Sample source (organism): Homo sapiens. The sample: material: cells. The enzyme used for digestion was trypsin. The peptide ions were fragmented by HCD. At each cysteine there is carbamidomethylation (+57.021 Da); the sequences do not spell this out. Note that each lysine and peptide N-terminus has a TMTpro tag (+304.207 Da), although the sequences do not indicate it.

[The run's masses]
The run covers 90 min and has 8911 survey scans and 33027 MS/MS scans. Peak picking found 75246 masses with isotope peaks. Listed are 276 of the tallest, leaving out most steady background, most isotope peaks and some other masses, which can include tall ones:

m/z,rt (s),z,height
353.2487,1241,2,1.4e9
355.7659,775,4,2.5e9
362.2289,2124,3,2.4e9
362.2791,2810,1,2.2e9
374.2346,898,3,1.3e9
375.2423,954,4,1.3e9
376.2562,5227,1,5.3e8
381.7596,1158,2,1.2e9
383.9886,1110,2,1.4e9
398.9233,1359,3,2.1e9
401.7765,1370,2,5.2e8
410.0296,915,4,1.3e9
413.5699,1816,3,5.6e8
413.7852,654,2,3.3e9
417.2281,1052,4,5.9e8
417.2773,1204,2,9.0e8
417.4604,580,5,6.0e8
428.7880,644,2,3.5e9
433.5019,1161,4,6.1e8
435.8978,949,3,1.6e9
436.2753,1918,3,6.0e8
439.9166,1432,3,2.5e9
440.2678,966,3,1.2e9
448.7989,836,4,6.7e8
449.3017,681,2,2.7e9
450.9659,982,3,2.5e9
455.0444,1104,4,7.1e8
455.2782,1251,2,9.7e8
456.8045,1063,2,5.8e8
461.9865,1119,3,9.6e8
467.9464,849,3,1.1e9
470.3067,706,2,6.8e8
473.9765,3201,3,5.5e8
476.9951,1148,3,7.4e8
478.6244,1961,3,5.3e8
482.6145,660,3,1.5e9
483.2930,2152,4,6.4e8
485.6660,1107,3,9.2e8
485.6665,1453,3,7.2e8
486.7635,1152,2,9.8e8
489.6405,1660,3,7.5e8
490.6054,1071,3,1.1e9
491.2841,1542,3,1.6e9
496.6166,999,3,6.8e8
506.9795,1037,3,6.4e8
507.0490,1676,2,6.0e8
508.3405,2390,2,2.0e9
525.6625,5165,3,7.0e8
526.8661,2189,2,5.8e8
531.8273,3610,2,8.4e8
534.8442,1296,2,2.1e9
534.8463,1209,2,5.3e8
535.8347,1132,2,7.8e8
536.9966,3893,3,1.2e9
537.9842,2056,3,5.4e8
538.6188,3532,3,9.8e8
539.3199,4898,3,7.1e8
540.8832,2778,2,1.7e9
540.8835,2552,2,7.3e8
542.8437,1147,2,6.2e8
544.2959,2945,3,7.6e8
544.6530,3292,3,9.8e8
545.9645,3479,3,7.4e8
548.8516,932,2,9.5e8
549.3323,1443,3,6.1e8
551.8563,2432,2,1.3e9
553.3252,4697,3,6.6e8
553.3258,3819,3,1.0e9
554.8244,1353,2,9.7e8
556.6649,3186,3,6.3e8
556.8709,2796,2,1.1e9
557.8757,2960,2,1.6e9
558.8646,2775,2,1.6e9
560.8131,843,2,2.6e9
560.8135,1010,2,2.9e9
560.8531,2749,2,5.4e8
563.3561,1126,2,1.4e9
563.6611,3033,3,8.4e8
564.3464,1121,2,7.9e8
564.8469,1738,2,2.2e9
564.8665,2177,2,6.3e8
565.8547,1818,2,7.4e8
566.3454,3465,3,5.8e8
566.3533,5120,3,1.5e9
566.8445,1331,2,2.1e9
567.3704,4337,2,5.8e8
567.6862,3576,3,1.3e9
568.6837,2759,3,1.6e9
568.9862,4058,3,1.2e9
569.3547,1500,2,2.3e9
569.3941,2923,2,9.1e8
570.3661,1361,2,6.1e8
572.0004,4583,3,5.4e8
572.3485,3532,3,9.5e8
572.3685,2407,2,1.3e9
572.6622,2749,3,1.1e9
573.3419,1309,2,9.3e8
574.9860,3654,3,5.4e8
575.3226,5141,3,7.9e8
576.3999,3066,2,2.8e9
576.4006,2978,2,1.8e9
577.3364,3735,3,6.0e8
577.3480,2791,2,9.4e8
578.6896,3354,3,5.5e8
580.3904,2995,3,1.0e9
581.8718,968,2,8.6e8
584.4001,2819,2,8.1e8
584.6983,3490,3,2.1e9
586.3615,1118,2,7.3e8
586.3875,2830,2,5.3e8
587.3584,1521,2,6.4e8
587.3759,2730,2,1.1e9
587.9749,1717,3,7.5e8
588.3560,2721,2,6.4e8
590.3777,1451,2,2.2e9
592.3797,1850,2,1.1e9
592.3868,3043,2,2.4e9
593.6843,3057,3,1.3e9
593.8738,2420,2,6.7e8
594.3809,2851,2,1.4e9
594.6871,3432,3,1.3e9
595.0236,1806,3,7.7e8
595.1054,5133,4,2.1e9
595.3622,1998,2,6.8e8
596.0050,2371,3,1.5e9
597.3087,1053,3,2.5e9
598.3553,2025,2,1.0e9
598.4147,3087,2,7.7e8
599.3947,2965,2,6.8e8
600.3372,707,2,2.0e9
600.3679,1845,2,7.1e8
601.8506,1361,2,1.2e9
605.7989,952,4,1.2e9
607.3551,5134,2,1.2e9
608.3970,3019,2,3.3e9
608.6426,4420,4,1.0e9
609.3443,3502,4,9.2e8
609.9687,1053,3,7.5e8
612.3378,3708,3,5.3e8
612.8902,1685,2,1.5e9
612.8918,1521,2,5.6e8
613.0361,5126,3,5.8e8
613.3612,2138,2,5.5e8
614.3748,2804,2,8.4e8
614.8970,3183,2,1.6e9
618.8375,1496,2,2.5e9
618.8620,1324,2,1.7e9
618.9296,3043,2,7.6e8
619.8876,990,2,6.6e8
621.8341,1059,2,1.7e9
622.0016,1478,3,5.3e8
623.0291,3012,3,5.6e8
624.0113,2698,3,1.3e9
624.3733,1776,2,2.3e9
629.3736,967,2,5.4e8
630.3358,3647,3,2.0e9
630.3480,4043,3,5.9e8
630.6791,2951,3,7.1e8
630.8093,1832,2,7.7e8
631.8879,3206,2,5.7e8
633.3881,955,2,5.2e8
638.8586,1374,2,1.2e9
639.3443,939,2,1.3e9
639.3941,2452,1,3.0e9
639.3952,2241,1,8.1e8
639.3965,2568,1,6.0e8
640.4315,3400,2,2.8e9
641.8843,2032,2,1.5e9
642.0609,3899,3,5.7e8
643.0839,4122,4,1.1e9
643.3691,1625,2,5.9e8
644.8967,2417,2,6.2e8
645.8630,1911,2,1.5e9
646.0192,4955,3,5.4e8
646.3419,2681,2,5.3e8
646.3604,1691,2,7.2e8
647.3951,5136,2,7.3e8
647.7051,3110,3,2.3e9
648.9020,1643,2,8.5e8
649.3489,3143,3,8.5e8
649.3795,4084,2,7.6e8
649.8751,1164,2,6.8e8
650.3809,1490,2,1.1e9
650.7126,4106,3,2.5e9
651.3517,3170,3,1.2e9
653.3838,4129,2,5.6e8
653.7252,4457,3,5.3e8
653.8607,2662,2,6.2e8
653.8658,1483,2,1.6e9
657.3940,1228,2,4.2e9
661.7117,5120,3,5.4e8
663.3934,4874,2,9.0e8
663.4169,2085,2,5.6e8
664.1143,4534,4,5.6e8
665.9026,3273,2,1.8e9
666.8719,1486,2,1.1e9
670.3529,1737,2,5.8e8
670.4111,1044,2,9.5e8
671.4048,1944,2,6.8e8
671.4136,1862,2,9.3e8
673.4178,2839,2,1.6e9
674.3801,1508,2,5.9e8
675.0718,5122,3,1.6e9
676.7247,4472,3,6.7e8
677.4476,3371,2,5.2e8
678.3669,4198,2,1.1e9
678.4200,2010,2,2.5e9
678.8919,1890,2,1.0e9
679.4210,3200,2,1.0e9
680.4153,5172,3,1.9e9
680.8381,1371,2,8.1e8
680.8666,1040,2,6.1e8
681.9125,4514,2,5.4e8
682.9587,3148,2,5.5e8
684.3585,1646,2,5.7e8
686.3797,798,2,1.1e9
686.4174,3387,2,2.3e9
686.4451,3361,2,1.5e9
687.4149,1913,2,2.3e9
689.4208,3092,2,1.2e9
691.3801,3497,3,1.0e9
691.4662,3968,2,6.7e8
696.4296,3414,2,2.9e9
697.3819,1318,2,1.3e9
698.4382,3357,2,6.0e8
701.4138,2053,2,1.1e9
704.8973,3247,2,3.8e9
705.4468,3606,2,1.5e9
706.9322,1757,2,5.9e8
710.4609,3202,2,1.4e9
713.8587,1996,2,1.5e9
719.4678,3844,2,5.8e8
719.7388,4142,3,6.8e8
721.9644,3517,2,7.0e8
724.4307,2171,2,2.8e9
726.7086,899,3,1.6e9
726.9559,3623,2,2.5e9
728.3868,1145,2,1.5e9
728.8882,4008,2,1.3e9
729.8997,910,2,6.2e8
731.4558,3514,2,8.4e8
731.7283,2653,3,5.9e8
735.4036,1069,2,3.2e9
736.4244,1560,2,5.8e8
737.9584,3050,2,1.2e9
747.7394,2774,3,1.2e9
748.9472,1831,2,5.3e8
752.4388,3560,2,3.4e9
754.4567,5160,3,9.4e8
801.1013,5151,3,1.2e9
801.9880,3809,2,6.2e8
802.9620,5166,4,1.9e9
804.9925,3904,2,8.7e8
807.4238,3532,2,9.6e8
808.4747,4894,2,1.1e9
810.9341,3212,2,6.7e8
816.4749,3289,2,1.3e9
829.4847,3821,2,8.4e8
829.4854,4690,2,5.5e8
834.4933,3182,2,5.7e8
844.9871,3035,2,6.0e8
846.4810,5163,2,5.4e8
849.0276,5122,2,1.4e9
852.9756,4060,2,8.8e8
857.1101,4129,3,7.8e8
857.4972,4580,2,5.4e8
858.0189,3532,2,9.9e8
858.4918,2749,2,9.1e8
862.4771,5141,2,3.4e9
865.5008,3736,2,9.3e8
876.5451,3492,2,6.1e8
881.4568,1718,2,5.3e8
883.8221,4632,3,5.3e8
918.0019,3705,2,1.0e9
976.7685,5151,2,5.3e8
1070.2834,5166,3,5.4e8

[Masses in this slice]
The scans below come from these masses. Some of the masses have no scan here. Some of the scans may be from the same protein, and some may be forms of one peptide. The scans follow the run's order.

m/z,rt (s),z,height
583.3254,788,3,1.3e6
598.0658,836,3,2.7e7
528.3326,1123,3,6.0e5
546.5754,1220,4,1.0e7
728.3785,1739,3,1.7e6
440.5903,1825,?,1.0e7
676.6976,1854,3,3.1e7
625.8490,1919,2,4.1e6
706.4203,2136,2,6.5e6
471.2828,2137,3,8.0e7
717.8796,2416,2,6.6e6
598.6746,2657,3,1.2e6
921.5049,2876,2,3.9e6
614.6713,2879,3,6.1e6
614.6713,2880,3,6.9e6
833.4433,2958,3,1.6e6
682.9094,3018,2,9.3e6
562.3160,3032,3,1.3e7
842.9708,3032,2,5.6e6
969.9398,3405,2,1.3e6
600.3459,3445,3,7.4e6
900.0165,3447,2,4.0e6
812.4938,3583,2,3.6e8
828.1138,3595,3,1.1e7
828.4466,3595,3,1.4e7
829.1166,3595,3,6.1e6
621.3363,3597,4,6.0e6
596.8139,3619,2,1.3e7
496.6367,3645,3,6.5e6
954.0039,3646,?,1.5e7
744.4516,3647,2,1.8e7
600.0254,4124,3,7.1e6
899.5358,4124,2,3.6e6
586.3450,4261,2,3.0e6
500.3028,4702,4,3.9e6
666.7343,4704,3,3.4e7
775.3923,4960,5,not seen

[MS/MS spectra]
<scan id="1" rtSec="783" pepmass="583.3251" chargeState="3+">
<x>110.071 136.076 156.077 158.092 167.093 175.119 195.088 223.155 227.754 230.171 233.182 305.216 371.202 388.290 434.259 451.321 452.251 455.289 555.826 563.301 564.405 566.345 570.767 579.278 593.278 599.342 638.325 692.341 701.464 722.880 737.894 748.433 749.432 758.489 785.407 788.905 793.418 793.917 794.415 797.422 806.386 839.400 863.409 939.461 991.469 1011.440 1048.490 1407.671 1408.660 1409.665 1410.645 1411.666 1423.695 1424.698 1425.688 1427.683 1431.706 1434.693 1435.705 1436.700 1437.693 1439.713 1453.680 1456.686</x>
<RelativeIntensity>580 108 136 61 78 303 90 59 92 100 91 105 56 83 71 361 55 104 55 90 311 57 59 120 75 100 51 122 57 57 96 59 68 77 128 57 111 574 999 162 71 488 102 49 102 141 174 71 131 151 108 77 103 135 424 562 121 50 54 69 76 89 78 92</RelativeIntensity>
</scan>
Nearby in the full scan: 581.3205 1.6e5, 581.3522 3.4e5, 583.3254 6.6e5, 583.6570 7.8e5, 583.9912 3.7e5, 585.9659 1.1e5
Annotation: 839.400 y7; 175.119 y1; 1011.440 y9; 136.076 Y immonium; 305.216 cleaved tag; 455.289 b3(2+); 599.342 b6(2+); 737.894 b8(2+); 158.092 y1-NH3; 371.202 y3-NH3; 555.826 b5(2+); 638.325 y5
Peptide call: KGDSNSYNVR
Confidence: confident
Protein: Ephrin type-A receptor 2 (EPHA2, P29317)

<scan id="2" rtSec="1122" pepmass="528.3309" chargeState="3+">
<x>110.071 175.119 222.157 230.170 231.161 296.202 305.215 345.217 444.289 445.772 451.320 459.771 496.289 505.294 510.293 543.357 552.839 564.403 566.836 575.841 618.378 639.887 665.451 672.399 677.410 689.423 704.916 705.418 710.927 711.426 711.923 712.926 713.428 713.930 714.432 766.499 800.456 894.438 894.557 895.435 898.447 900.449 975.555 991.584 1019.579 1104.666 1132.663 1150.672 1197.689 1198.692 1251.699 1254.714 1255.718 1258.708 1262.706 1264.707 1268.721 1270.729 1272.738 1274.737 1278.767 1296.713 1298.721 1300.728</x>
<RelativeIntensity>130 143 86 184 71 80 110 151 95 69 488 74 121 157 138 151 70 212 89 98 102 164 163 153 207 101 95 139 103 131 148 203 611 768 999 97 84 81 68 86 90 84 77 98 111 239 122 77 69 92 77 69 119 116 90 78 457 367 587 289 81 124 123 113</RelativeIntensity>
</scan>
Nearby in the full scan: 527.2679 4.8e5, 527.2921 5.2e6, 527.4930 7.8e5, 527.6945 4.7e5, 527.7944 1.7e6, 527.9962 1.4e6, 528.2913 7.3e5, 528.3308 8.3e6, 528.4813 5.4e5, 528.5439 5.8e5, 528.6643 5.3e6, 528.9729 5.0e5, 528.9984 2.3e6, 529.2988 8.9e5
Annotation: 451.320 y1; 1104.666 y7-H2O; 564.403 y2; 665.451 y3; 672.399 b3-NH3; 345.217 b3(2+); 543.357 b2-NH3; 510.293 b6(2+); 1132.663 b7; 1019.579 b6; 305.215 cleaved tag; 689.423 b3; 991.584 a6; 766.499 y4; 566.836 b7(2+); 800.456 b4-NH3; 459.771 b5(2+); 231.161 b1(2+); 894.557 y5
Peptide call: RVEQTTLK
Confidence: confident
Protein: TBC1 domain family member 13 (TBC1D13, Q9NVG8)

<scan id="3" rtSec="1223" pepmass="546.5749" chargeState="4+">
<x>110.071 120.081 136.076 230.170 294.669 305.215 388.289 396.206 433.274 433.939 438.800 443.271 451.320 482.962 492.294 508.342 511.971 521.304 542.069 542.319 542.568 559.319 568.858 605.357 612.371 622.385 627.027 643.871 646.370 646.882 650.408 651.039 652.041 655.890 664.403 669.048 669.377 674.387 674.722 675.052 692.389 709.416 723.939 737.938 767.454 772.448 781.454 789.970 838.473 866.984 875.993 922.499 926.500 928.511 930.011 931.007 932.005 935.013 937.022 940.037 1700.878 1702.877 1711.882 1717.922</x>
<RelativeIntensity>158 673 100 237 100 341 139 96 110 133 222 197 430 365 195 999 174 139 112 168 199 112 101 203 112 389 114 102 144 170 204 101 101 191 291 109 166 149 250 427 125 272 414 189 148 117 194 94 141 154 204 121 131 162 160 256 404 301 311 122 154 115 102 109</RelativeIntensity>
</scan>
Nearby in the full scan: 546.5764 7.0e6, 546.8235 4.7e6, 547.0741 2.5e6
Annotation: 508.342 y2; 120.081 F immonium; 451.320 y1; 622.385 y3; 305.215 cleaved tag; 664.403 b6(2+); 709.416 y4; 438.800 b2-NH3(2+); 605.357 y3-NH3; 542.568 parent-NH3(4+)+i; 443.271 b6(3+); 492.294 b7(3+); 781.454 b8(2+); 655.890 b6-NH3(2+); 737.938 b7(2+); 542.319 parent-NH3(4+); 866.984 b10(2+); 838.473 b9(2+); 521.304 b8(3+); 692.389 y4-NH3; 772.448 b8-H2O(2+); 612.371 b5-NH3(2+); 542.069 parent-H2O(4+); 559.319 b9(3+); 568.858 b4-NH3(2+); 136.076 Y immonium
Peptide call: KRPYSSFSNGK
Confidence: confident
Protein: Chromodomain-helicase-DNA-binding protein 1 (CHD1, O14646)

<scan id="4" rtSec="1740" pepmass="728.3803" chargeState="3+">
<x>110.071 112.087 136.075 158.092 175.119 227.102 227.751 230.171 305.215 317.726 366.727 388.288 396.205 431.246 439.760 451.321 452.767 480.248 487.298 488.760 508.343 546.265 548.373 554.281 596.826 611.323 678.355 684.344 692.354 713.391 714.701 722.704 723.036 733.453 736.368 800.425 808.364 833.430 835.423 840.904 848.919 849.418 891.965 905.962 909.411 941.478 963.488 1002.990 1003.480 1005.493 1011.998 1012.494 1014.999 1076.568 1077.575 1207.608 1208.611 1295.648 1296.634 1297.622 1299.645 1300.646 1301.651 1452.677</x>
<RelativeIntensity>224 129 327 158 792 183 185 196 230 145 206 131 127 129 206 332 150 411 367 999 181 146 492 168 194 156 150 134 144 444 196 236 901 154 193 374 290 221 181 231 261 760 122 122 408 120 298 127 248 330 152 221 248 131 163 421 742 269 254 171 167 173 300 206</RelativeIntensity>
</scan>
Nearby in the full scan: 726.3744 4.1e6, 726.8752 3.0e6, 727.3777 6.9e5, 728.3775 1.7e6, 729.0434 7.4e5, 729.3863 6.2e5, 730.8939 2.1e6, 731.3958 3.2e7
Annotation: 488.760 b5(2+); 175.119 y1; 713.391 y6; 1207.608 y10; 480.248 b5-NH3(2+); 800.425 y7; 487.298 y4; 136.075 Y immonium; 963.488 y8; 848.919 b11(2+); 722.704 parent-NH3(3+); 305.215 cleaved tag; 366.727 b3(2+); 554.281 b6(2+); 1077.575 y9+i; 158.092 y1-NH3; 692.354 b8(2+); 1076.568 y9; 112.087 R-NH3 immonium; 431.246 b4(2+)
Peptide call: RRDEDMLYSPELAQR
Confidence: confident
Protein: WW domain-binding protein 11 (WBP11, Q9Y2W2)

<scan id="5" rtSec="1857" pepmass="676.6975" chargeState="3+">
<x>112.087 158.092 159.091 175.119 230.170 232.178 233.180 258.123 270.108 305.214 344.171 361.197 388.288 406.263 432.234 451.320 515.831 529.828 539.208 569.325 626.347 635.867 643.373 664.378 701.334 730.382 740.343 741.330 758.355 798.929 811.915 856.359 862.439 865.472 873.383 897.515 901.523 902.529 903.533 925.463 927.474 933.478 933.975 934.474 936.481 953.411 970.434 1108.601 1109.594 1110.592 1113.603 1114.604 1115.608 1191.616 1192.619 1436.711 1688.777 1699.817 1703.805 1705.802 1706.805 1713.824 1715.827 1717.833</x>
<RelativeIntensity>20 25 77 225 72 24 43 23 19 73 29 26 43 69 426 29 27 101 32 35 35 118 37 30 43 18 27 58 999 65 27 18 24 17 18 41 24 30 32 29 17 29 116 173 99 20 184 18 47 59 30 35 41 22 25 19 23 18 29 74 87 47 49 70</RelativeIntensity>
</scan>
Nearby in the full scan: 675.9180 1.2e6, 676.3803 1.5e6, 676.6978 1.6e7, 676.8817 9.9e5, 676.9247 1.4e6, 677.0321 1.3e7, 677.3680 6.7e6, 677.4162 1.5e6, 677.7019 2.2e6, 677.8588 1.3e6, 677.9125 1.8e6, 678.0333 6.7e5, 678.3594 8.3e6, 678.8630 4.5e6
Annotation: 758.355 y7; 432.234 y3; 175.119 y1; 970.434 y9; 635.867 b6(2+); 529.828 b4(2+); 159.091 W immonium; 305.214 cleaved tag; 406.263 b1; 798.929 b10(2+); 741.330 y7-NH3; 701.334 y6; 569.325 b2; 626.347 b3; 539.208 internal-PDGPGD; 664.378 b7(2+); 344.171 y2-NH3; 740.343 y7-H2O; 811.915 y12(2+); 361.197 y2; 158.092 y1-NH3; 258.123 internal-AW; 953.411 y9-NH3; 112.087 R-NH3 immonium; 270.108 internal-PDG; 730.382 y11(2+); 856.359 y8-NH3; 873.383 y8
Peptide call: TYGKPDGPGDAWR
Confidence: confident
Protein: Kinesin-like protein KIF1C (KIF1C, O43896)

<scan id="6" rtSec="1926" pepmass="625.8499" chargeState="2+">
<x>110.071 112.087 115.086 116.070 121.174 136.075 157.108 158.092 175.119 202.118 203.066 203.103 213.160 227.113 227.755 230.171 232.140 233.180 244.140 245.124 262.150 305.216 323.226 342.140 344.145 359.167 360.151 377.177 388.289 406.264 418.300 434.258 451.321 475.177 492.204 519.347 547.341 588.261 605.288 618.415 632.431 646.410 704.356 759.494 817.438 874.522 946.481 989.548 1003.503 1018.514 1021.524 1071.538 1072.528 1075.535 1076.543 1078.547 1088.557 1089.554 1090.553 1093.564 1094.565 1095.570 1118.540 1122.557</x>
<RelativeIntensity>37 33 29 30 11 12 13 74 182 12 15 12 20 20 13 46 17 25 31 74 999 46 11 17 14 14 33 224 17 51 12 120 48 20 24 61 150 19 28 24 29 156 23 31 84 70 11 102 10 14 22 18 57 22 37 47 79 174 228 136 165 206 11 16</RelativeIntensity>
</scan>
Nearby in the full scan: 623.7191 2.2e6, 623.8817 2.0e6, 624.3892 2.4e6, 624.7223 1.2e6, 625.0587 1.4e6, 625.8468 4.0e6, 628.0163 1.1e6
Annotation: 262.150 y2; 377.177 y3; 175.119 y1; 646.410 b3; 547.341 b2; 434.258 b1; 989.548 b6; 817.438 y7; 245.124 y2-NH3; 158.092 y1-NH3; 874.522 b5; 519.347 a2; 406.264 a1; 305.216 cleaved tag; 112.087 R-NH3 immonium; 360.151 y3-NH3; 759.494 b4; 244.140 y2-H2O; 605.288 y5; 618.415 a3; 492.204 y4; 704.356 y6; 475.177 y4-NH3; 213.160 internal-LV; 588.261 y5-NH3; 203.066 internal-N[Deamidated]S; 359.167 y3-H2O; 344.145 internal-LDN[Deamidated]; 157.108 y1-H2O
Peptide call: ELVLDN[Deamidated]SR
Confidence: confident
Protein: Acidic leucine-rich nuclear phosphoprotein 32 family member A (ANP32A, P39687)

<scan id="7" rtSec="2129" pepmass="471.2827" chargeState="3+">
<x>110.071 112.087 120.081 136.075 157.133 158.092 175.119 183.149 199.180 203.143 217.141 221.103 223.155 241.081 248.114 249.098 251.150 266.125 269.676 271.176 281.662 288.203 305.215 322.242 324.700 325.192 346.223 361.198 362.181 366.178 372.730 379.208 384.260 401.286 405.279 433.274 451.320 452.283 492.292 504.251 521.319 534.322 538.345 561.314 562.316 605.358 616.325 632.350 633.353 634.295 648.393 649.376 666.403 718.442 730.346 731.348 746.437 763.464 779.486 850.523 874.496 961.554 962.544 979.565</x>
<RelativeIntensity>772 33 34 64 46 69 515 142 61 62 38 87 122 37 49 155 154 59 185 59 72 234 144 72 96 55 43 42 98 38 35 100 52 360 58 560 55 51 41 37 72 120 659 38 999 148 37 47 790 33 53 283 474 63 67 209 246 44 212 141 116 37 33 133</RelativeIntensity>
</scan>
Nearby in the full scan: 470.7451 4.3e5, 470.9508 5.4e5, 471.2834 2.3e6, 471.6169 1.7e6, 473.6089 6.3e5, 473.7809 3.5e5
Annotation: 562.316 b2; 633.353 b3; 110.071 H immonium; 538.345 y4; 433.274 b1; 175.119 y1; 666.403 y5; 401.286 y3; 649.376 y5-NH3; 746.437 b4; 288.203 y2; 779.486 y6; 269.676 y4(2+); 251.150 internal-HL; 605.358 a3; 305.215 cleaved tag; 850.523 y7; 979.565 y8; 223.155 internal-HL-CO; 534.322 a2; 874.496 b5; 379.208 internal-LQH; 521.319 y4-NH3; 158.092 y1-NH3; 718.442 a4; 266.125 internal-QH; 271.176 y2-NH3; 405.279 a1; 325.192 y5-NH3(2+); 384.260 y3-NH3; 492.292 internal-LQHL; 961.554 y8-H2O; 616.325 b3-NH3; 112.087 R-NH3 immonium; 962.544 y8-NH3
Peptide call: QEALQHLIR
Confidence: confident
Protein: Chromodomain-helicase-DNA-binding protein 1 (CHD1, O14646)

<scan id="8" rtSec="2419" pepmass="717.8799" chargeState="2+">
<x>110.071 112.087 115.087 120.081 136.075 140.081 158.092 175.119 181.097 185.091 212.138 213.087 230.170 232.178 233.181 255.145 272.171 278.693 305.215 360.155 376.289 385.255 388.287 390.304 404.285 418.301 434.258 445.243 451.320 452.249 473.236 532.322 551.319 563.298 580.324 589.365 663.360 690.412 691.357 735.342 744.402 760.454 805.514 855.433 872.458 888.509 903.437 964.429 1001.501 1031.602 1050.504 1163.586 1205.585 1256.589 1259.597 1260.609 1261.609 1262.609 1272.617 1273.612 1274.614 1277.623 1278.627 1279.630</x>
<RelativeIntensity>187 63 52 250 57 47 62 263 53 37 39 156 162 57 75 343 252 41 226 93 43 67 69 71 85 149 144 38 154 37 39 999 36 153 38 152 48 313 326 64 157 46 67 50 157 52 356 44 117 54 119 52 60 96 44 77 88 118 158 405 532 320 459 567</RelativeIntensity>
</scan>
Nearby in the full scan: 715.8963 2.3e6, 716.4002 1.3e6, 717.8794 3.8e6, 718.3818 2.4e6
Annotation: 532.322 y4; 903.437 b5; 255.145 y2-NH3; 691.357 b3; 175.119 y1; 272.171 y2; 120.081 F immonium; 305.215 cleaved tag; 744.402 y6; 872.458 y7; 213.087 internal-PD; 563.298 b2; 434.258 b1; 1050.504 b6; 1001.501 y8; 360.155 internal-PDF; 385.255 y3; 112.087 R-NH3 immonium; 158.092 y1-NH3; 1163.586 b7; 855.433 y7-NH3; 663.360 a3; 473.236 internal-PDFL; 185.091 internal-PD-CO
Peptide call: EEQPDFLPR
Confidence: confident
Protein: Midasin (MDN1, Q9NU22)

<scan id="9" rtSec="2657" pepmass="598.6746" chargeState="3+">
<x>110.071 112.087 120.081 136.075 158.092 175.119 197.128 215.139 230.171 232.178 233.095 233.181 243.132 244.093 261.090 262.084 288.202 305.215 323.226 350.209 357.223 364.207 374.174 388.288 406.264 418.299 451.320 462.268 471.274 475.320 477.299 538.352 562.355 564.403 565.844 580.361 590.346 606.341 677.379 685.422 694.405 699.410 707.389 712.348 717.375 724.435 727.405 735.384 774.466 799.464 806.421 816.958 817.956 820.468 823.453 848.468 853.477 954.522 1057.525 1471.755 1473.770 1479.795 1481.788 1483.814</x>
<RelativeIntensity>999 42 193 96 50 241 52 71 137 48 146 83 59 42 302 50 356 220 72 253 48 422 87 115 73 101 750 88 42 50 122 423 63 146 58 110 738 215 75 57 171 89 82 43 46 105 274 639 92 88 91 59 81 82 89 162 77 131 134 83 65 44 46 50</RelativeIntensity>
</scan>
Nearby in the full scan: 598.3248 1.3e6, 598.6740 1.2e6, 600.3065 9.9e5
Annotation: 110.071 H immonium; 451.320 y1; 590.346 b3; 364.207 b4(2+); 727.405 b4; 305.215 cleaved tag; 564.403 y2; 954.522 y5; 724.435 y3; 418.299 b1; 699.410 a4; 462.268 b6-H2O(2+); 853.477 y4; 562.355 a3; 475.320 b2; 471.274 b6(2+)
Peptide call: IGDHITECLK
Confidence: confident
Protein: Chromodomain-helicase-DNA-binding protein 1 (CHD1, O14646)

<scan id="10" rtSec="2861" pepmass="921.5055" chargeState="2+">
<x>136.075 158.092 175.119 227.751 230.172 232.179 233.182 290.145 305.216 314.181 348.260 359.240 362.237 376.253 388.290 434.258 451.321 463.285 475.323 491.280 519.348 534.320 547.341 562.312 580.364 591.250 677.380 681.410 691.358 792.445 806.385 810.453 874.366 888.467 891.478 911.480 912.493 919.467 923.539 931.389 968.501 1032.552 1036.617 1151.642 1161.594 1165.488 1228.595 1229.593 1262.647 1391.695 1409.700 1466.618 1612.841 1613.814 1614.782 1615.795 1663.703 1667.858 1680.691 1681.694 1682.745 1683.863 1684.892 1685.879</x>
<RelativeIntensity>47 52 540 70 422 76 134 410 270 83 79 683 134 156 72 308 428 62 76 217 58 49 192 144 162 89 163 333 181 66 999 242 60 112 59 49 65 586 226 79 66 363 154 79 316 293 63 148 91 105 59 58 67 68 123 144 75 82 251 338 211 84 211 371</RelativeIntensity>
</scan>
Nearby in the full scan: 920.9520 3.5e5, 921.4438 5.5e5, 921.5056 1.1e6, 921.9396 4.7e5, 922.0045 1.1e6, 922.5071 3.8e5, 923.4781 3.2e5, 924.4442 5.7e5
Annotation: 806.385 b5; 919.467 b6; 451.321 y1; 1032.552 b7; 681.410 y3; 1161.594 b8; 305.216 cleaved tag; 810.453 y4; 923.539 y5; 491.280 b2; 691.358 b4; 580.364 y2; 1036.617 y6; 562.312 b3; 362.237 b1; 1391.695 b10; 1262.647 b9; 1151.642 y7; 792.445 y4-H2O; 912.493 parent-H2O(2+); 463.285 a2; 891.478 a6; 534.320 a3
Peptide call: GEAEDILETEK
Confidence: confident
Protein: Plasminogen receptor (KT) (PLGRKT, Q9HBL7)

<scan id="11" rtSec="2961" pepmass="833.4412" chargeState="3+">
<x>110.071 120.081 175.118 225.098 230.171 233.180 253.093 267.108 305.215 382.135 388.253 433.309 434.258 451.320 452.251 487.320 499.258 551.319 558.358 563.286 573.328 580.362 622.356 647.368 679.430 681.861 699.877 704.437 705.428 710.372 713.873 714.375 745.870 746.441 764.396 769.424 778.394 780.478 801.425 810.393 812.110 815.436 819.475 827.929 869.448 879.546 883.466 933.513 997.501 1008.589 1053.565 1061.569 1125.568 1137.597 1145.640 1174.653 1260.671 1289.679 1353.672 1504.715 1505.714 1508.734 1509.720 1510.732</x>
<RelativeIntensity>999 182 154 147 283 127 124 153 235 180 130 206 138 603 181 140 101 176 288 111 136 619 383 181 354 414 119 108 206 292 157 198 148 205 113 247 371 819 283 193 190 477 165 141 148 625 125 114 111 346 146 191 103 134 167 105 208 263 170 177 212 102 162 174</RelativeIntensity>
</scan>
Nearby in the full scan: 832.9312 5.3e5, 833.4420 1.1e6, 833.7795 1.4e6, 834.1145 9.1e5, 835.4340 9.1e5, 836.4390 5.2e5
Annotation: 110.071 H immonium; 780.478 y4; 879.546 y5; 580.362 y2; 451.320 y1; 622.356 b3; 679.430 y3; 1008.589 y6; 558.358 b3-CH4SO; 1289.679 b9-CH4SO; 769.424 b4; 305.215 cleaved tag; 1260.671 y8; 705.428 b4-CH4SO; 433.309 y1-H2O; 810.393 b11(2+); 1061.569 b7-CH4SO; 812.110 parent-CH4SO(3+); 120.081 F immonium; 452.251 b1; 382.135 internal-DHE; 551.319 b2; 1353.672 b9; 1145.640 y7; 267.108 internal-HE; 745.870 b10(2+); 225.098 internal-DH-CO; 487.320 b2-CH4SO; 573.328 y7(2+); 883.466 b5; 253.093 internal-DH; 933.513 b6-CH4SO; 997.501 b6; 1174.653 b8-CH4SO; 1125.568 b7
Peptide call: M[Oxidation]VAFNNQIDHEVTVEK
Confidence: confident
Protein: Midasin (MDN1, Q9NU22)

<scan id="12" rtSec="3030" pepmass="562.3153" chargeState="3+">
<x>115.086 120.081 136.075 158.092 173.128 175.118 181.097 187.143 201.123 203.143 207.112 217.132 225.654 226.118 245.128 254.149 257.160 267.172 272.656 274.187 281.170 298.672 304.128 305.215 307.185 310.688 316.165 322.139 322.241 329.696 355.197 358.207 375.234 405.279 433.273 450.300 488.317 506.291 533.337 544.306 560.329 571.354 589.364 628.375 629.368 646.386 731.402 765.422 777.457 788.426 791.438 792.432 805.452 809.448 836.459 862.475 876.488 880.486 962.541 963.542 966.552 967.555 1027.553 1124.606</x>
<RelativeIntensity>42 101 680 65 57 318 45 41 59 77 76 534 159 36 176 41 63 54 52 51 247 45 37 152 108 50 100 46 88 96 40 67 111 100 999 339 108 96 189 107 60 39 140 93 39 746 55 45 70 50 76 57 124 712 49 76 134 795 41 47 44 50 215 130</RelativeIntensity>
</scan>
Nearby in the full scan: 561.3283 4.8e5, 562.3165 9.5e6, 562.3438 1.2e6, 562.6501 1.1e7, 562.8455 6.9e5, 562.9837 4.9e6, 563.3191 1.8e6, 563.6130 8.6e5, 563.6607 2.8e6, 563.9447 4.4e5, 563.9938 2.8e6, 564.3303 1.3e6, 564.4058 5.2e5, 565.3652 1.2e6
Annotation: 433.273 b1; 880.486 y8; 646.386 y6; 809.448 y7; 136.075 Y immonium; 217.132 internal-PF-CO; 175.118 y1; 1027.553 y9; 533.337 a2; 245.128 internal-PF; 305.215 cleaved tag; 589.364 y5; 876.488 b5; 1124.606 y10; 805.452 b4; 375.234 y3; 488.317 y4; 544.306 b2-NH3; 120.081 F immonium; 405.279 a1; 316.165 internal-PFA; 628.375 y6-H2O; 862.475 y8-H2O; 791.438 y7-H2O; 777.457 a4; 358.207 y3-NH3; 158.092 y1-NH3; 257.160 y2-NH3; 201.123 internal-TV; 173.128 internal-TV-CO; 274.187 y2; 788.426 b4-NH3; 322.139 internal-YGT; 571.354 y5-H2O; 304.128 internal-YGT-H2O; 226.118 internal-QP
Peptide call: QQPFAYGTLTVR
Confidence: confident
Protein: 4'-phosphopantetheine phosphatase (PANK4, Q9NVE7)

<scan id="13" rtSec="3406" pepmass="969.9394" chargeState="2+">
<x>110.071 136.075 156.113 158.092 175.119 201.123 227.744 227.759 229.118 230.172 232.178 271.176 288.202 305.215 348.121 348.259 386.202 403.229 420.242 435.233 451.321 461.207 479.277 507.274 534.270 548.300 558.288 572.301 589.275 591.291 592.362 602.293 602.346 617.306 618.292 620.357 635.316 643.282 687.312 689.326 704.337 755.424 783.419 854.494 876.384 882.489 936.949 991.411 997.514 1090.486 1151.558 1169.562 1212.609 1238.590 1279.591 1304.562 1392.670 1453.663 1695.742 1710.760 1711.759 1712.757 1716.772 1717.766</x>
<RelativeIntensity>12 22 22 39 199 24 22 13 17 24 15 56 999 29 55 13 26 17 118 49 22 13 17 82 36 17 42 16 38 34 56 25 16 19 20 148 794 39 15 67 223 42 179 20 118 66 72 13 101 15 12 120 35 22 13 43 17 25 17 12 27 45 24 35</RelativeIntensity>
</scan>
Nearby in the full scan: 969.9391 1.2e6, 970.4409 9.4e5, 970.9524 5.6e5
Annotation: no ion series assigned
Peptide call: no reliable match

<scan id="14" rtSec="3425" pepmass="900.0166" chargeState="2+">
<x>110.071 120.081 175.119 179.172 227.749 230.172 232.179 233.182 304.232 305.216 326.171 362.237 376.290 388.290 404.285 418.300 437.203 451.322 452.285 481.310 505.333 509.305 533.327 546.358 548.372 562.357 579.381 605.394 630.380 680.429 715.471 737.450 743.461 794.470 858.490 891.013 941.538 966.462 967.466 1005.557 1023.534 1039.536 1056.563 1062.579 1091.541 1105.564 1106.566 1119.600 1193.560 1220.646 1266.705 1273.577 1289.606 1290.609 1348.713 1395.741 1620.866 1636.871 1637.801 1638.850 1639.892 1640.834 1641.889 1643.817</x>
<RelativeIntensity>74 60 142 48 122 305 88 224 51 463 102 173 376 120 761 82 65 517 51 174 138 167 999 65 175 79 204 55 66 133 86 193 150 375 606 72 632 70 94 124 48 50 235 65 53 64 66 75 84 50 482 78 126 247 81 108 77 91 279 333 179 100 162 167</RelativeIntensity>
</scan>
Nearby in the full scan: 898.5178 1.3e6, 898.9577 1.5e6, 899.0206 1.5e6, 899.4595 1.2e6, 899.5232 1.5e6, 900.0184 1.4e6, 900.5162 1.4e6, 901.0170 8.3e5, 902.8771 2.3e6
Annotation: 533.327 b2; 404.285 b1; 941.538 y6; 858.490 b5; 451.322 y1; 1266.705 y9; 305.216 cleaved tag; 376.290 a1; 794.470 y5; 1056.563 y7; 579.381 y2; 737.450 y4; 743.461 b4; 505.333 a2; 680.429 y3; 1005.557 b6; 1395.741 y10; 326.171 internal-PLD; 715.471 a4; 1348.713 b10; 562.357 y2-NH3; 1119.600 b8; 891.013 parent-H2O(2+); 630.380 b3; 1062.579 b7; 120.081 F immonium; 1220.646 b9; 1039.536 y7-NH3
Peptide call: VEPLDFGGTQK
Confidence: confident
Protein: Beta-hexosaminidase subunit beta (HEXB, P07686)

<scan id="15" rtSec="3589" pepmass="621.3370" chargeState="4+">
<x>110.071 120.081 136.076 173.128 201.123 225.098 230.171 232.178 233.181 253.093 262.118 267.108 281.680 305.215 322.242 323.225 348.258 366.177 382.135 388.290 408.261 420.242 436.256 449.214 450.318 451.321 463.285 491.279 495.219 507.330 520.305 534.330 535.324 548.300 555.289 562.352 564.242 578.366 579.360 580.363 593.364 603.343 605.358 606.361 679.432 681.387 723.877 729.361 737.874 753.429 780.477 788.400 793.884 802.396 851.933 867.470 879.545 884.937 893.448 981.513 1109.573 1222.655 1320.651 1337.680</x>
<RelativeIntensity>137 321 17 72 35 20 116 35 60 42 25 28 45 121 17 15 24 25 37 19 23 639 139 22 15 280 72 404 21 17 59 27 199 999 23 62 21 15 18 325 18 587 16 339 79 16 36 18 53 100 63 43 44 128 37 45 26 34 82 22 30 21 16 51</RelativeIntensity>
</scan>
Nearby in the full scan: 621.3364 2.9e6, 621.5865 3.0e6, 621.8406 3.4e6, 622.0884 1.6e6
Compared with scan 11, the neutral mass is about 15.98 Da lighter. Recurring here: scan 11's y1, y2, y3, y4 and y5. Shifted by that mass: that scan's b2 to 535.324, b3 to 606.361, b4 to 753.429, b5 to 867.470, b6 to 981.513.
Annotation: 606.361 b3; 580.363 y2; 120.081 F immonium; 451.321 y1; 535.324 b2; 436.256 b1; 110.071 H immonium; 802.396 b11(2+); 305.215 cleaved tag; 753.429 b4; 893.448 b13-H2O(2+); 679.432 y3; 173.128 internal-VT-CO; 780.477 y4; 562.352 y2-H2O; 737.874 b10(2+); 1337.680 b9; 867.470 b5; 281.680 y2-H2O(2+); 793.884 b11-NH3(2+); 253.093 internal-DH; 851.933 b12(2+); 382.135 internal-DHE; 201.123 internal-VT; 1109.573 b7; 267.108 internal-HE; 879.545 y5; 366.177 internal-IDH; 262.118 internal-FN; 408.261 a1; 981.513 b6; 495.219 internal-IDHE; 1222.655 b8; 225.098 internal-DH-CO; 729.361 b10-NH3(2+); 507.330 a2; 1320.651 b9-NH3; 578.366 a3
Peptide call: MVAFNNQIDHEVTVEK
Confidence: confident
Protein: Midasin (MDN1, Q9NU22)

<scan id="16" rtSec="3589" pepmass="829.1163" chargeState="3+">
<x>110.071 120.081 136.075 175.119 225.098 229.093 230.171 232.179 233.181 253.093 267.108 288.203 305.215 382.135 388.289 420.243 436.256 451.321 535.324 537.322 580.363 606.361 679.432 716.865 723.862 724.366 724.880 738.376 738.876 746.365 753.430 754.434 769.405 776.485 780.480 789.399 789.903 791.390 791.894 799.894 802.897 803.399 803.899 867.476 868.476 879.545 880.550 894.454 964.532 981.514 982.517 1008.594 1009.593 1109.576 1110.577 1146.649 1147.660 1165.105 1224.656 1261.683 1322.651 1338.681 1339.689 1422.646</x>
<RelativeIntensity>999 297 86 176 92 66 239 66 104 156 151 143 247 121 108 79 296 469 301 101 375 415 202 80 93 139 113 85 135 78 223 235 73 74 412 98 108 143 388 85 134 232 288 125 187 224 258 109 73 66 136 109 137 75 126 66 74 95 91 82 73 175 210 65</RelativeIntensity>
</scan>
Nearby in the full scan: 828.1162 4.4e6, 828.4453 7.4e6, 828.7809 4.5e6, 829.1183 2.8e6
Annotation: 110.071 H immonium; 451.321 y1; 606.361 b3; 780.480 y4; 580.363 y2; 535.324 b2; 120.081 F immonium; 436.256 b1; 880.550 y5+i; 305.215 cleaved tag; 754.434 b4+i; 879.545 y5; 753.430 b4; 679.432 y3; 868.476 b5+i; 253.093 internal-DH; 267.108 internal-HE; 1009.593 y6+i; 982.517 b6+i; 1110.577 b7+i; 867.476 b5; 382.135 internal-DHE; 1008.594 y6; 225.098 internal-DH-CO; 1109.576 b7; 229.093 internal-NN; 981.514 b6
Peptide call: MVAFNNQIDHEVTVEK at M+3
Confidence: leaning
Other possibilities: MVAFNNQ[Deamidated]IDHEVTVEK at M+2 (doubtful); MVAFNN[Deamidated]QIDHEVTVEK at M+2 (doubtful)
A deamidated peptide is hard to tell from a heavier isotope of the unmodified one.
Protein: Midasin (MDN1, Q9NU22)

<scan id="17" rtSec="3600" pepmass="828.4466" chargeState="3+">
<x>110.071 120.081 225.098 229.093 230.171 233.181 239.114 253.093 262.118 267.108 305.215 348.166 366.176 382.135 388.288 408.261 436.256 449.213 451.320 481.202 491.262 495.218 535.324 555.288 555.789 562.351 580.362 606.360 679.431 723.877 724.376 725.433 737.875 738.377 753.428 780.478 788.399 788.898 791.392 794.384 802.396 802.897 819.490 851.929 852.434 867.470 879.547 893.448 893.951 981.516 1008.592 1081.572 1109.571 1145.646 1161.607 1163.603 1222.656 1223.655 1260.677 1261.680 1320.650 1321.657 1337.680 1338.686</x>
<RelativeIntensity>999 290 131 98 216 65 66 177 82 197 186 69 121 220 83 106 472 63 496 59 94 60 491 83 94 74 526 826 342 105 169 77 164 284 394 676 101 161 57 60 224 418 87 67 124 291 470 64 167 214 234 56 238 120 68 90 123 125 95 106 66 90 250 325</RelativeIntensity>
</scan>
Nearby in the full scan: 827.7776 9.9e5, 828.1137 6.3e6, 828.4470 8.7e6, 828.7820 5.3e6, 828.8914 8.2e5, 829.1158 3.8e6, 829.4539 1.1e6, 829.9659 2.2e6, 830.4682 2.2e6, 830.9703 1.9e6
Annotation: 110.071 H immonium; 606.360 b3; 780.478 y4; 580.362 y2; 451.320 y1; 535.324 b2; 436.256 b1; 879.547 y5; 802.897 b11(2+)+i; 753.428 b4; 679.431 y3; 1338.686 b9+i; 867.470 b5; 120.081 F immonium; 738.377 b10(2+)+i; 1337.680 b9; 1109.571 b7; 1008.592 y6; 802.396 b11(2+); 382.135 internal-DHE; 981.516 b6; 267.108 internal-HE; 305.215 cleaved tag; 253.093 internal-DH; 893.951 b13-H2O(2+)+i; 737.875 b10(2+); 225.098 internal-DH-CO; 1223.655 b8+i; 852.434 b12(2+)+i; 1222.656 b8; 366.176 internal-IDH; 1145.646 y7; 408.261 a1; 1261.680 y8+i; 229.093 internal-NN; 1260.677 y8; 1321.657 b9-NH3+i; 262.118 internal-FN; 725.433 a4; 562.351 y2-H2O; 851.929 b12(2+); 239.114 internal-HE-CO; 1320.650 b9-NH3; 893.448 b13-H2O(2+); 495.218 internal-IDHE; 481.202 internal-DHEV; 1081.572 a7
Peptide call: MVAFNNQIDHEVTVEK at M+1
Confidence: confident
Protein: Midasin (MDN1, Q9NU22)

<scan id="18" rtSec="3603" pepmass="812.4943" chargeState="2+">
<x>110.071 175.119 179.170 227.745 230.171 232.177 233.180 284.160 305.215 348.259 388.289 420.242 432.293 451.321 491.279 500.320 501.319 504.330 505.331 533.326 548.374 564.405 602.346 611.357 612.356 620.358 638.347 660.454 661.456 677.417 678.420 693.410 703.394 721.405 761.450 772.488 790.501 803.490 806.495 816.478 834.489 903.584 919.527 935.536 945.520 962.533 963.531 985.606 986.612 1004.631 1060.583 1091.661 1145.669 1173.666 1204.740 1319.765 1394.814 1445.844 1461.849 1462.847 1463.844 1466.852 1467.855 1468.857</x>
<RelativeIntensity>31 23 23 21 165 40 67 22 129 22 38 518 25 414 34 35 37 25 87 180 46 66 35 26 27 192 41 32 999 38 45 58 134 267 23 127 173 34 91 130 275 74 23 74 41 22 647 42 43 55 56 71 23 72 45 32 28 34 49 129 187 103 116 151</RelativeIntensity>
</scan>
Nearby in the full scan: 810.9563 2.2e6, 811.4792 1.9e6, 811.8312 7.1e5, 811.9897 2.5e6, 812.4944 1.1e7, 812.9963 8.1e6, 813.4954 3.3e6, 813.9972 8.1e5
Annotation: 661.456 y3; 963.531 b6; 420.242 b1; 451.321 y1; 834.489 b5; 721.405 b4; 620.358 b3; 533.326 b2; 790.501 y4; 703.394 b4-H2O; 816.478 b5-H2O; 305.215 cleaved tag; 772.488 y4-H2O; 806.495 a5; 505.331 a2; 903.584 y5; 935.536 a6; 1173.666 b8; 1091.661 y7; 564.405 y2; 693.410 a4; 1060.583 b7; 1004.631 y6; 1204.740 y8; 986.612 y6-H2O; 945.520 b6-H2O; 602.346 b3-H2O; 803.490 parent-H2O(2+); 1145.669 a8
Peptide call: DLSTIEPLK
Confidence: leaning
Other possibilities: DISTLEPLK (doubtful)
I/L variants: identical fragment masses.
Protein: Acidic leucine-rich nuclear phosphoprotein 32 family member A (ANP32A, P39687) (or a close relative)

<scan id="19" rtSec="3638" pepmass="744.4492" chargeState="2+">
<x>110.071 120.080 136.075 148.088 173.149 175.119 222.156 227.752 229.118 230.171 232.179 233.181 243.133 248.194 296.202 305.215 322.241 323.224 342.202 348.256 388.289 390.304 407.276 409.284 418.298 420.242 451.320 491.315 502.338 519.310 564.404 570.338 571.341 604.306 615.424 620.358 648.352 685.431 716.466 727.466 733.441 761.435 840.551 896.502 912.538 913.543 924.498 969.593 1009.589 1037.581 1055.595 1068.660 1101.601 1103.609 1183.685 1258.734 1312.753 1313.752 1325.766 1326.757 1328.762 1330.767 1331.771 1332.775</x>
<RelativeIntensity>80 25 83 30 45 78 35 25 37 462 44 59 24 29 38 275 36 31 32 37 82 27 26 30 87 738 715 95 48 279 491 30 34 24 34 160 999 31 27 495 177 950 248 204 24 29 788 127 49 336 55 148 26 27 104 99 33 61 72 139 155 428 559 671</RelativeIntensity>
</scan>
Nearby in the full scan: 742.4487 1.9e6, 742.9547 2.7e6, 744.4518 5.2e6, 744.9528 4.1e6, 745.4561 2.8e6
Annotation: 648.352 b3; 761.435 b4; 924.498 b5; 420.242 b1; 451.320 y1; 727.466 y3; 564.404 y2; 1037.581 b6; 519.310 b2; 305.215 cleaved tag; 840.551 y4; 896.502 a5; 733.441 a4; 620.358 a3; 1068.660 y6; 969.593 y5; 491.315 a2; 136.075 Y immonium; 1009.589 a6; 229.118 internal-VE; 342.202 internal-VEL; 243.133 internal-EL
Peptide call: DVELYLK
Confidence: confident
Protein: TBC1 domain family member 13 (TBC1D13, Q9NVG8)

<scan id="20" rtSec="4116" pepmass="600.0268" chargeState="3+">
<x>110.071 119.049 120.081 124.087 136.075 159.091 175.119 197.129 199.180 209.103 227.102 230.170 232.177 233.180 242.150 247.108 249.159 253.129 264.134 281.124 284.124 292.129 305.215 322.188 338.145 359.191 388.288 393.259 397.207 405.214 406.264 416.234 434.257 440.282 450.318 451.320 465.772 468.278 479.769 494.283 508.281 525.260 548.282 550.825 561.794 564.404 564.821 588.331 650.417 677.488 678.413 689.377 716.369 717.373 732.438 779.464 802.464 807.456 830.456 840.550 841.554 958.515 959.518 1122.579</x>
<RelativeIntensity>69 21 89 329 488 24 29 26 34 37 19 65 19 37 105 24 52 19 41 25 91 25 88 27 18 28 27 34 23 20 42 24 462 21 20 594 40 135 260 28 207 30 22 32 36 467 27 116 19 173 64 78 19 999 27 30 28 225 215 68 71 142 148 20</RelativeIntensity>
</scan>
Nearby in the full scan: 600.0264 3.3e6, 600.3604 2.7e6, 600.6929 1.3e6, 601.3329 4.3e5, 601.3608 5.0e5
Annotation: 717.373 b4; 451.320 y1; 136.075 Y immonium; 564.404 y2; 434.257 b1; 830.456 b5; 677.488 y3; 959.518 b6+i; 958.515 b6; 588.331 b3; 242.150 internal-IQ; 284.124 internal-PGE; 305.215 cleaved tag; 689.377 a4; 841.554 y4+i; 840.550 y4; 406.264 a1; 264.134 internal-QY-CO; 802.464 a5; 292.129 internal-QY; 397.207 internal-PGEI; 405.214 internal-IQY
Peptide call: EPGEIQYLIK
Confidence: confident
Protein: Chromodomain-helicase-DNA-binding protein 1 (CHD1, O14646)

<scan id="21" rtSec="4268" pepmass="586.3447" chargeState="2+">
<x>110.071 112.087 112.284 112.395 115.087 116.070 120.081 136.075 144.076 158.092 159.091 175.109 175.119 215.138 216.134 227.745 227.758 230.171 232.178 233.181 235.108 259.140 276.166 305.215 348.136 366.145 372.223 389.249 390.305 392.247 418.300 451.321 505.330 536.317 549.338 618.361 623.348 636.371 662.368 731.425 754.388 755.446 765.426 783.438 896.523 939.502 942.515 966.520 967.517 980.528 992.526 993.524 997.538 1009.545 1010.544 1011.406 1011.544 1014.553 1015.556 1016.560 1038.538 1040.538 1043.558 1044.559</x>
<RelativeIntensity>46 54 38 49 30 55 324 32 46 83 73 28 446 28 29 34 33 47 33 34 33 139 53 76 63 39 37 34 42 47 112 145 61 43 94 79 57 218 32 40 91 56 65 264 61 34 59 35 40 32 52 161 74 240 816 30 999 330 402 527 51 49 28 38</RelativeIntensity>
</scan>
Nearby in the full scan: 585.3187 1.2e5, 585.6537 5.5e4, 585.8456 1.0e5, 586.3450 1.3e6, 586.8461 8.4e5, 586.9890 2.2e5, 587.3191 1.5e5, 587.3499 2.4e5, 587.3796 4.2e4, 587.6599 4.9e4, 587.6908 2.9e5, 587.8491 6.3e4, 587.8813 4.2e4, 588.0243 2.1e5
Annotation: 175.119 y1; 120.081 F immonium; 783.438 b4; 636.371 b3; 259.140 y2-NH3; 418.300 b1; 549.338 b2; 754.388 y6; 158.092 y1-NH3; 618.361 b3-H2O; 305.215 cleaved tag; 765.426 b4-H2O; 348.136 internal-MSF-H2O; 896.523 b5; 623.348 y5; 755.446 a4; 112.087 R-NH3 immonium; 276.166 y2; 536.317 y4; 390.305 a1; 366.145 internal-MSF; 372.223 y3-NH3; 389.249 y3
Peptide call: LMSFITR
Confidence: confident
Protein: Serine incorporator 3 (SERINC3, Q13530)

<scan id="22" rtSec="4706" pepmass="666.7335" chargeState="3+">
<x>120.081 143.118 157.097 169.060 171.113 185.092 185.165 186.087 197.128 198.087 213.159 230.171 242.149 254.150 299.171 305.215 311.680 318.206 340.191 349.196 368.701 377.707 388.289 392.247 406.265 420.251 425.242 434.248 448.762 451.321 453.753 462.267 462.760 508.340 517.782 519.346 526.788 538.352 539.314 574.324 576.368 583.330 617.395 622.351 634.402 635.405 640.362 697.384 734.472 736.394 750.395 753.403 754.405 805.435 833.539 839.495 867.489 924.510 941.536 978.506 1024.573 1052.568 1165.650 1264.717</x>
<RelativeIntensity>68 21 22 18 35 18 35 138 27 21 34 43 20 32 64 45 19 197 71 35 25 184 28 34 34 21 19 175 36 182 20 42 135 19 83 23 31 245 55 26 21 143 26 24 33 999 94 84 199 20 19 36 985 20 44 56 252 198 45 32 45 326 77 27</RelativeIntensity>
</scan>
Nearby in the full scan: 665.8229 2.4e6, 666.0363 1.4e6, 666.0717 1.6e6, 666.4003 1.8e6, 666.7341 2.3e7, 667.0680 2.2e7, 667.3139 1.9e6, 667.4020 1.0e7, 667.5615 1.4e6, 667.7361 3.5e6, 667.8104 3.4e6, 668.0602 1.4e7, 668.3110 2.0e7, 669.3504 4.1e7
Annotation: 635.405 y3; 754.405 b5; 1052.568 b8; 867.489 b6; 538.352 y2; 734.472 y4; 924.510 b7; 318.206 y3(2+); 451.321 y1; 186.087 internal-GQ; 640.362 b3; 697.384 b4; 1165.650 b9; 120.081 F immonium; 299.171 internal-LGQ; 839.495 a6; 539.314 b2; 305.215 cleaved tag; 1024.573 a8; 833.539 y5; 171.113 internal-GL; 185.165 internal-LV-CO; 392.247 b1; 213.159 internal-LV; 1264.717 b10; 197.128 internal-VP; 617.395 y3-H2O; 622.351 b3-H2O; 157.097 internal-PS-CO; 143.118 internal-GL-CO; 242.149 internal-QL; 736.394 b5-H2O; 185.092 internal-PS
Peptide call: SFTGGLGQLVVPSK
Confidence: confident
Protein: TSC22 domain family protein 4 (TSC22D4, Q9Y3Q8)

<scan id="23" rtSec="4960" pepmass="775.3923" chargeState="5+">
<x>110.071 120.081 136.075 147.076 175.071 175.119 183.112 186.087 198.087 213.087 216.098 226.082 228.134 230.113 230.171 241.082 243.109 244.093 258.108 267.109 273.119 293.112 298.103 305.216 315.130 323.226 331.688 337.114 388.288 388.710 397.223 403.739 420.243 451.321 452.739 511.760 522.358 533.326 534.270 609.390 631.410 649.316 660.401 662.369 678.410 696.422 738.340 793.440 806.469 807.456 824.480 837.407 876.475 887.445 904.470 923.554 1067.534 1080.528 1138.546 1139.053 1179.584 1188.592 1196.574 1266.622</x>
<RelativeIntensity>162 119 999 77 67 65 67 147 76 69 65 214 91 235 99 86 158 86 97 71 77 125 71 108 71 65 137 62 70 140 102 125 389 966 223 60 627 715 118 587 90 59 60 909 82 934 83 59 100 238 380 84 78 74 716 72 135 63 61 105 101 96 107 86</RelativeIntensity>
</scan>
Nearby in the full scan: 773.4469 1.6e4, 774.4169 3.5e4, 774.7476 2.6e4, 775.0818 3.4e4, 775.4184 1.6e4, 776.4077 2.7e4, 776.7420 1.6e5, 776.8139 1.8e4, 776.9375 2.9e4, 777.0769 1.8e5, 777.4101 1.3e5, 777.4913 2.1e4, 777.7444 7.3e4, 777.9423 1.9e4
Annotation: 136.075 Y immonium; 451.321 y1; 696.422 y4; 662.369 b3; 904.470 b5; 533.326 b2; 522.358 y2; 609.390 y3; 420.243 b1; 824.480 y5; 807.456 y5-NH3; 230.113 internal-TQ; 226.082 internal-EN-H2O; 110.071 H immonium; 243.109 internal-NQ; 186.087 internal-GQ; 1067.534 b6; 293.112 internal-YE; 403.739 y5-H2O(2+); 305.216 cleaved tag; 1196.574 b7; 1139.053 b16(2+)+i; 1179.584 b17-NH3(2+); 806.469 y5-H2O; 258.108 internal-QE; 228.134 internal-VQ; 244.093 internal-EN; 678.410 y4-H2O; 876.475 a5; 147.076 internal-SS-CO; 273.119 internal-SGQ; 198.087 internal-QS-H2O; 887.445 b5-NH3; 923.554 y6; 267.109 internal-EH; 315.130 internal-GQE; 175.071 internal-SS; 216.098 internal-QS; 1138.546 b16(2+)
Peptide call: DIENQYETQITQIEHEVSSSGQEVQSSAK
Confidence: fairly confident
Protein: Keratin, type I cytoskeletal 9 (KRT9, P35527) (or a close relative), a common contaminant

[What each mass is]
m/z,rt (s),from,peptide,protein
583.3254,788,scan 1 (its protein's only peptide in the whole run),KGDSNSYNVR,EPHA2 (rests on one peptide)
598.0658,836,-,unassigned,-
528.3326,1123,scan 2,RVEQTTLK,TBC1D13
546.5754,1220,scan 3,KRPYSSFSNGK,CHD1
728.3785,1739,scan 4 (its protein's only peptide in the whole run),RRDEDMLYSPELAQR,WBP11 (rests on one peptide)
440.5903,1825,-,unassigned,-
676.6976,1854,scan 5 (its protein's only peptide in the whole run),TYGKPDGPGDAWR,KIF1C (rests on one peptide)
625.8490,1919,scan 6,ELVLDN[Deamidated]SR,ANP32A
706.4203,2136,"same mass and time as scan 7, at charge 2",QEALQHLIR,CHD1
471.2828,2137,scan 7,QEALQHLIR,CHD1
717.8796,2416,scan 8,EEQPDFLPR,MDN1
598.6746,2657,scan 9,IGDHITECLK,CHD1
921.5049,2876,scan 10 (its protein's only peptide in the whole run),GEAEDILETEK,PLGRKT (rests on one peptide)
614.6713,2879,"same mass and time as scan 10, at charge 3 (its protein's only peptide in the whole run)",GEAEDILETEK,PLGRKT (rests on one peptide)
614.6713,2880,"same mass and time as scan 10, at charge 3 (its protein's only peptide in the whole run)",GEAEDILETEK,PLGRKT (rests on one peptide)
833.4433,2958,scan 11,M[Oxidation]VAFNNQIDHEVTVEK,MDN1
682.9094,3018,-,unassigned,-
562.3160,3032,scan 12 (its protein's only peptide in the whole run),QQPFAYGTLTVR,PANK4 (rests on one peptide)
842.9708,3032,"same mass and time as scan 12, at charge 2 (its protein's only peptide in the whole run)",QQPFAYGTLTVR,PANK4 (rests on one peptide)
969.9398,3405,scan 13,unassigned,-
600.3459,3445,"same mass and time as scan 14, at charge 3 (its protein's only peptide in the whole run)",VEPLDFGGTQK,HEXB (rests on one peptide)
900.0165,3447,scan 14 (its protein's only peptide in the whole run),VEPLDFGGTQK,HEXB (rests on one peptide)
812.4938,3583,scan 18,DLSTIEPLK (I or L uncertain),ANP32A (or a close relative)
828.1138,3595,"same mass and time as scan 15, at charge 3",MVAFNNQIDHEVTVEK,MDN1
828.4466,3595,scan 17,MVAFNNQIDHEVTVEK at M+1,MDN1
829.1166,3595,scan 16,MVAFNNQIDHEVTVEK at M+3 (uncertain),MDN1
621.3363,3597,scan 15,MVAFNNQIDHEVTVEK,MDN1
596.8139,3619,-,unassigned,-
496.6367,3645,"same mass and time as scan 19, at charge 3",DVELYLK,TBC1D13
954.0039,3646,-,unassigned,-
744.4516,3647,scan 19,DVELYLK,TBC1D13
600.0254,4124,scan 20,EPGEIQYLIK,CHD1
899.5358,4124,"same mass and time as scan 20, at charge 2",EPGEIQYLIK,CHD1
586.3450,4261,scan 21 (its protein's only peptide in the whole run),LMSFITR,SERINC3 (rests on one peptide)
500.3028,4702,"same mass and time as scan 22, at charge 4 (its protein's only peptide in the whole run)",SFTGGLGQLVVPSK,TSC22D4 (rests on one peptide)
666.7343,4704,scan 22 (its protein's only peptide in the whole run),SFTGGLGQLVVPSK,TSC22D4 (rests on one peptide)
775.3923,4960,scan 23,DIENQYETQITQIEHEVSSSGQEVQSSAK,"KRT9 (or a close relative), a contaminant"

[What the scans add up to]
- Scans 2 and 19: 2 peptides of TBC1 domain family member 13 (TBC1D13, Q9NVG8). These scans cover residues 161-168 and 299-305 of its 400 residues.
- Scans 3, 7, 9 and 20: 4 peptides of Chromodomain-helicase-DNA-binding protein 1 (CHD1, O14646). These scans cover residues 312-321, 777-785, 1454-1463 and 1573-1583 of its 1710 residues.
- Scans 6 and 18: 2 peptides of Acidic leucine-rich nuclear phosphoprotein 32 family member A (ANP32A, P39687). These scans cover residues 21-28 and 102-110 of its 249 residues. 1 of the peptides could also come from a close relative.
- Scans 8, 11, 15, 16 and 17: 2 peptides of Midasin (MDN1, Q9NU22). These scans cover residues 1920-1935 and 3995-4003 of its 5596 residues.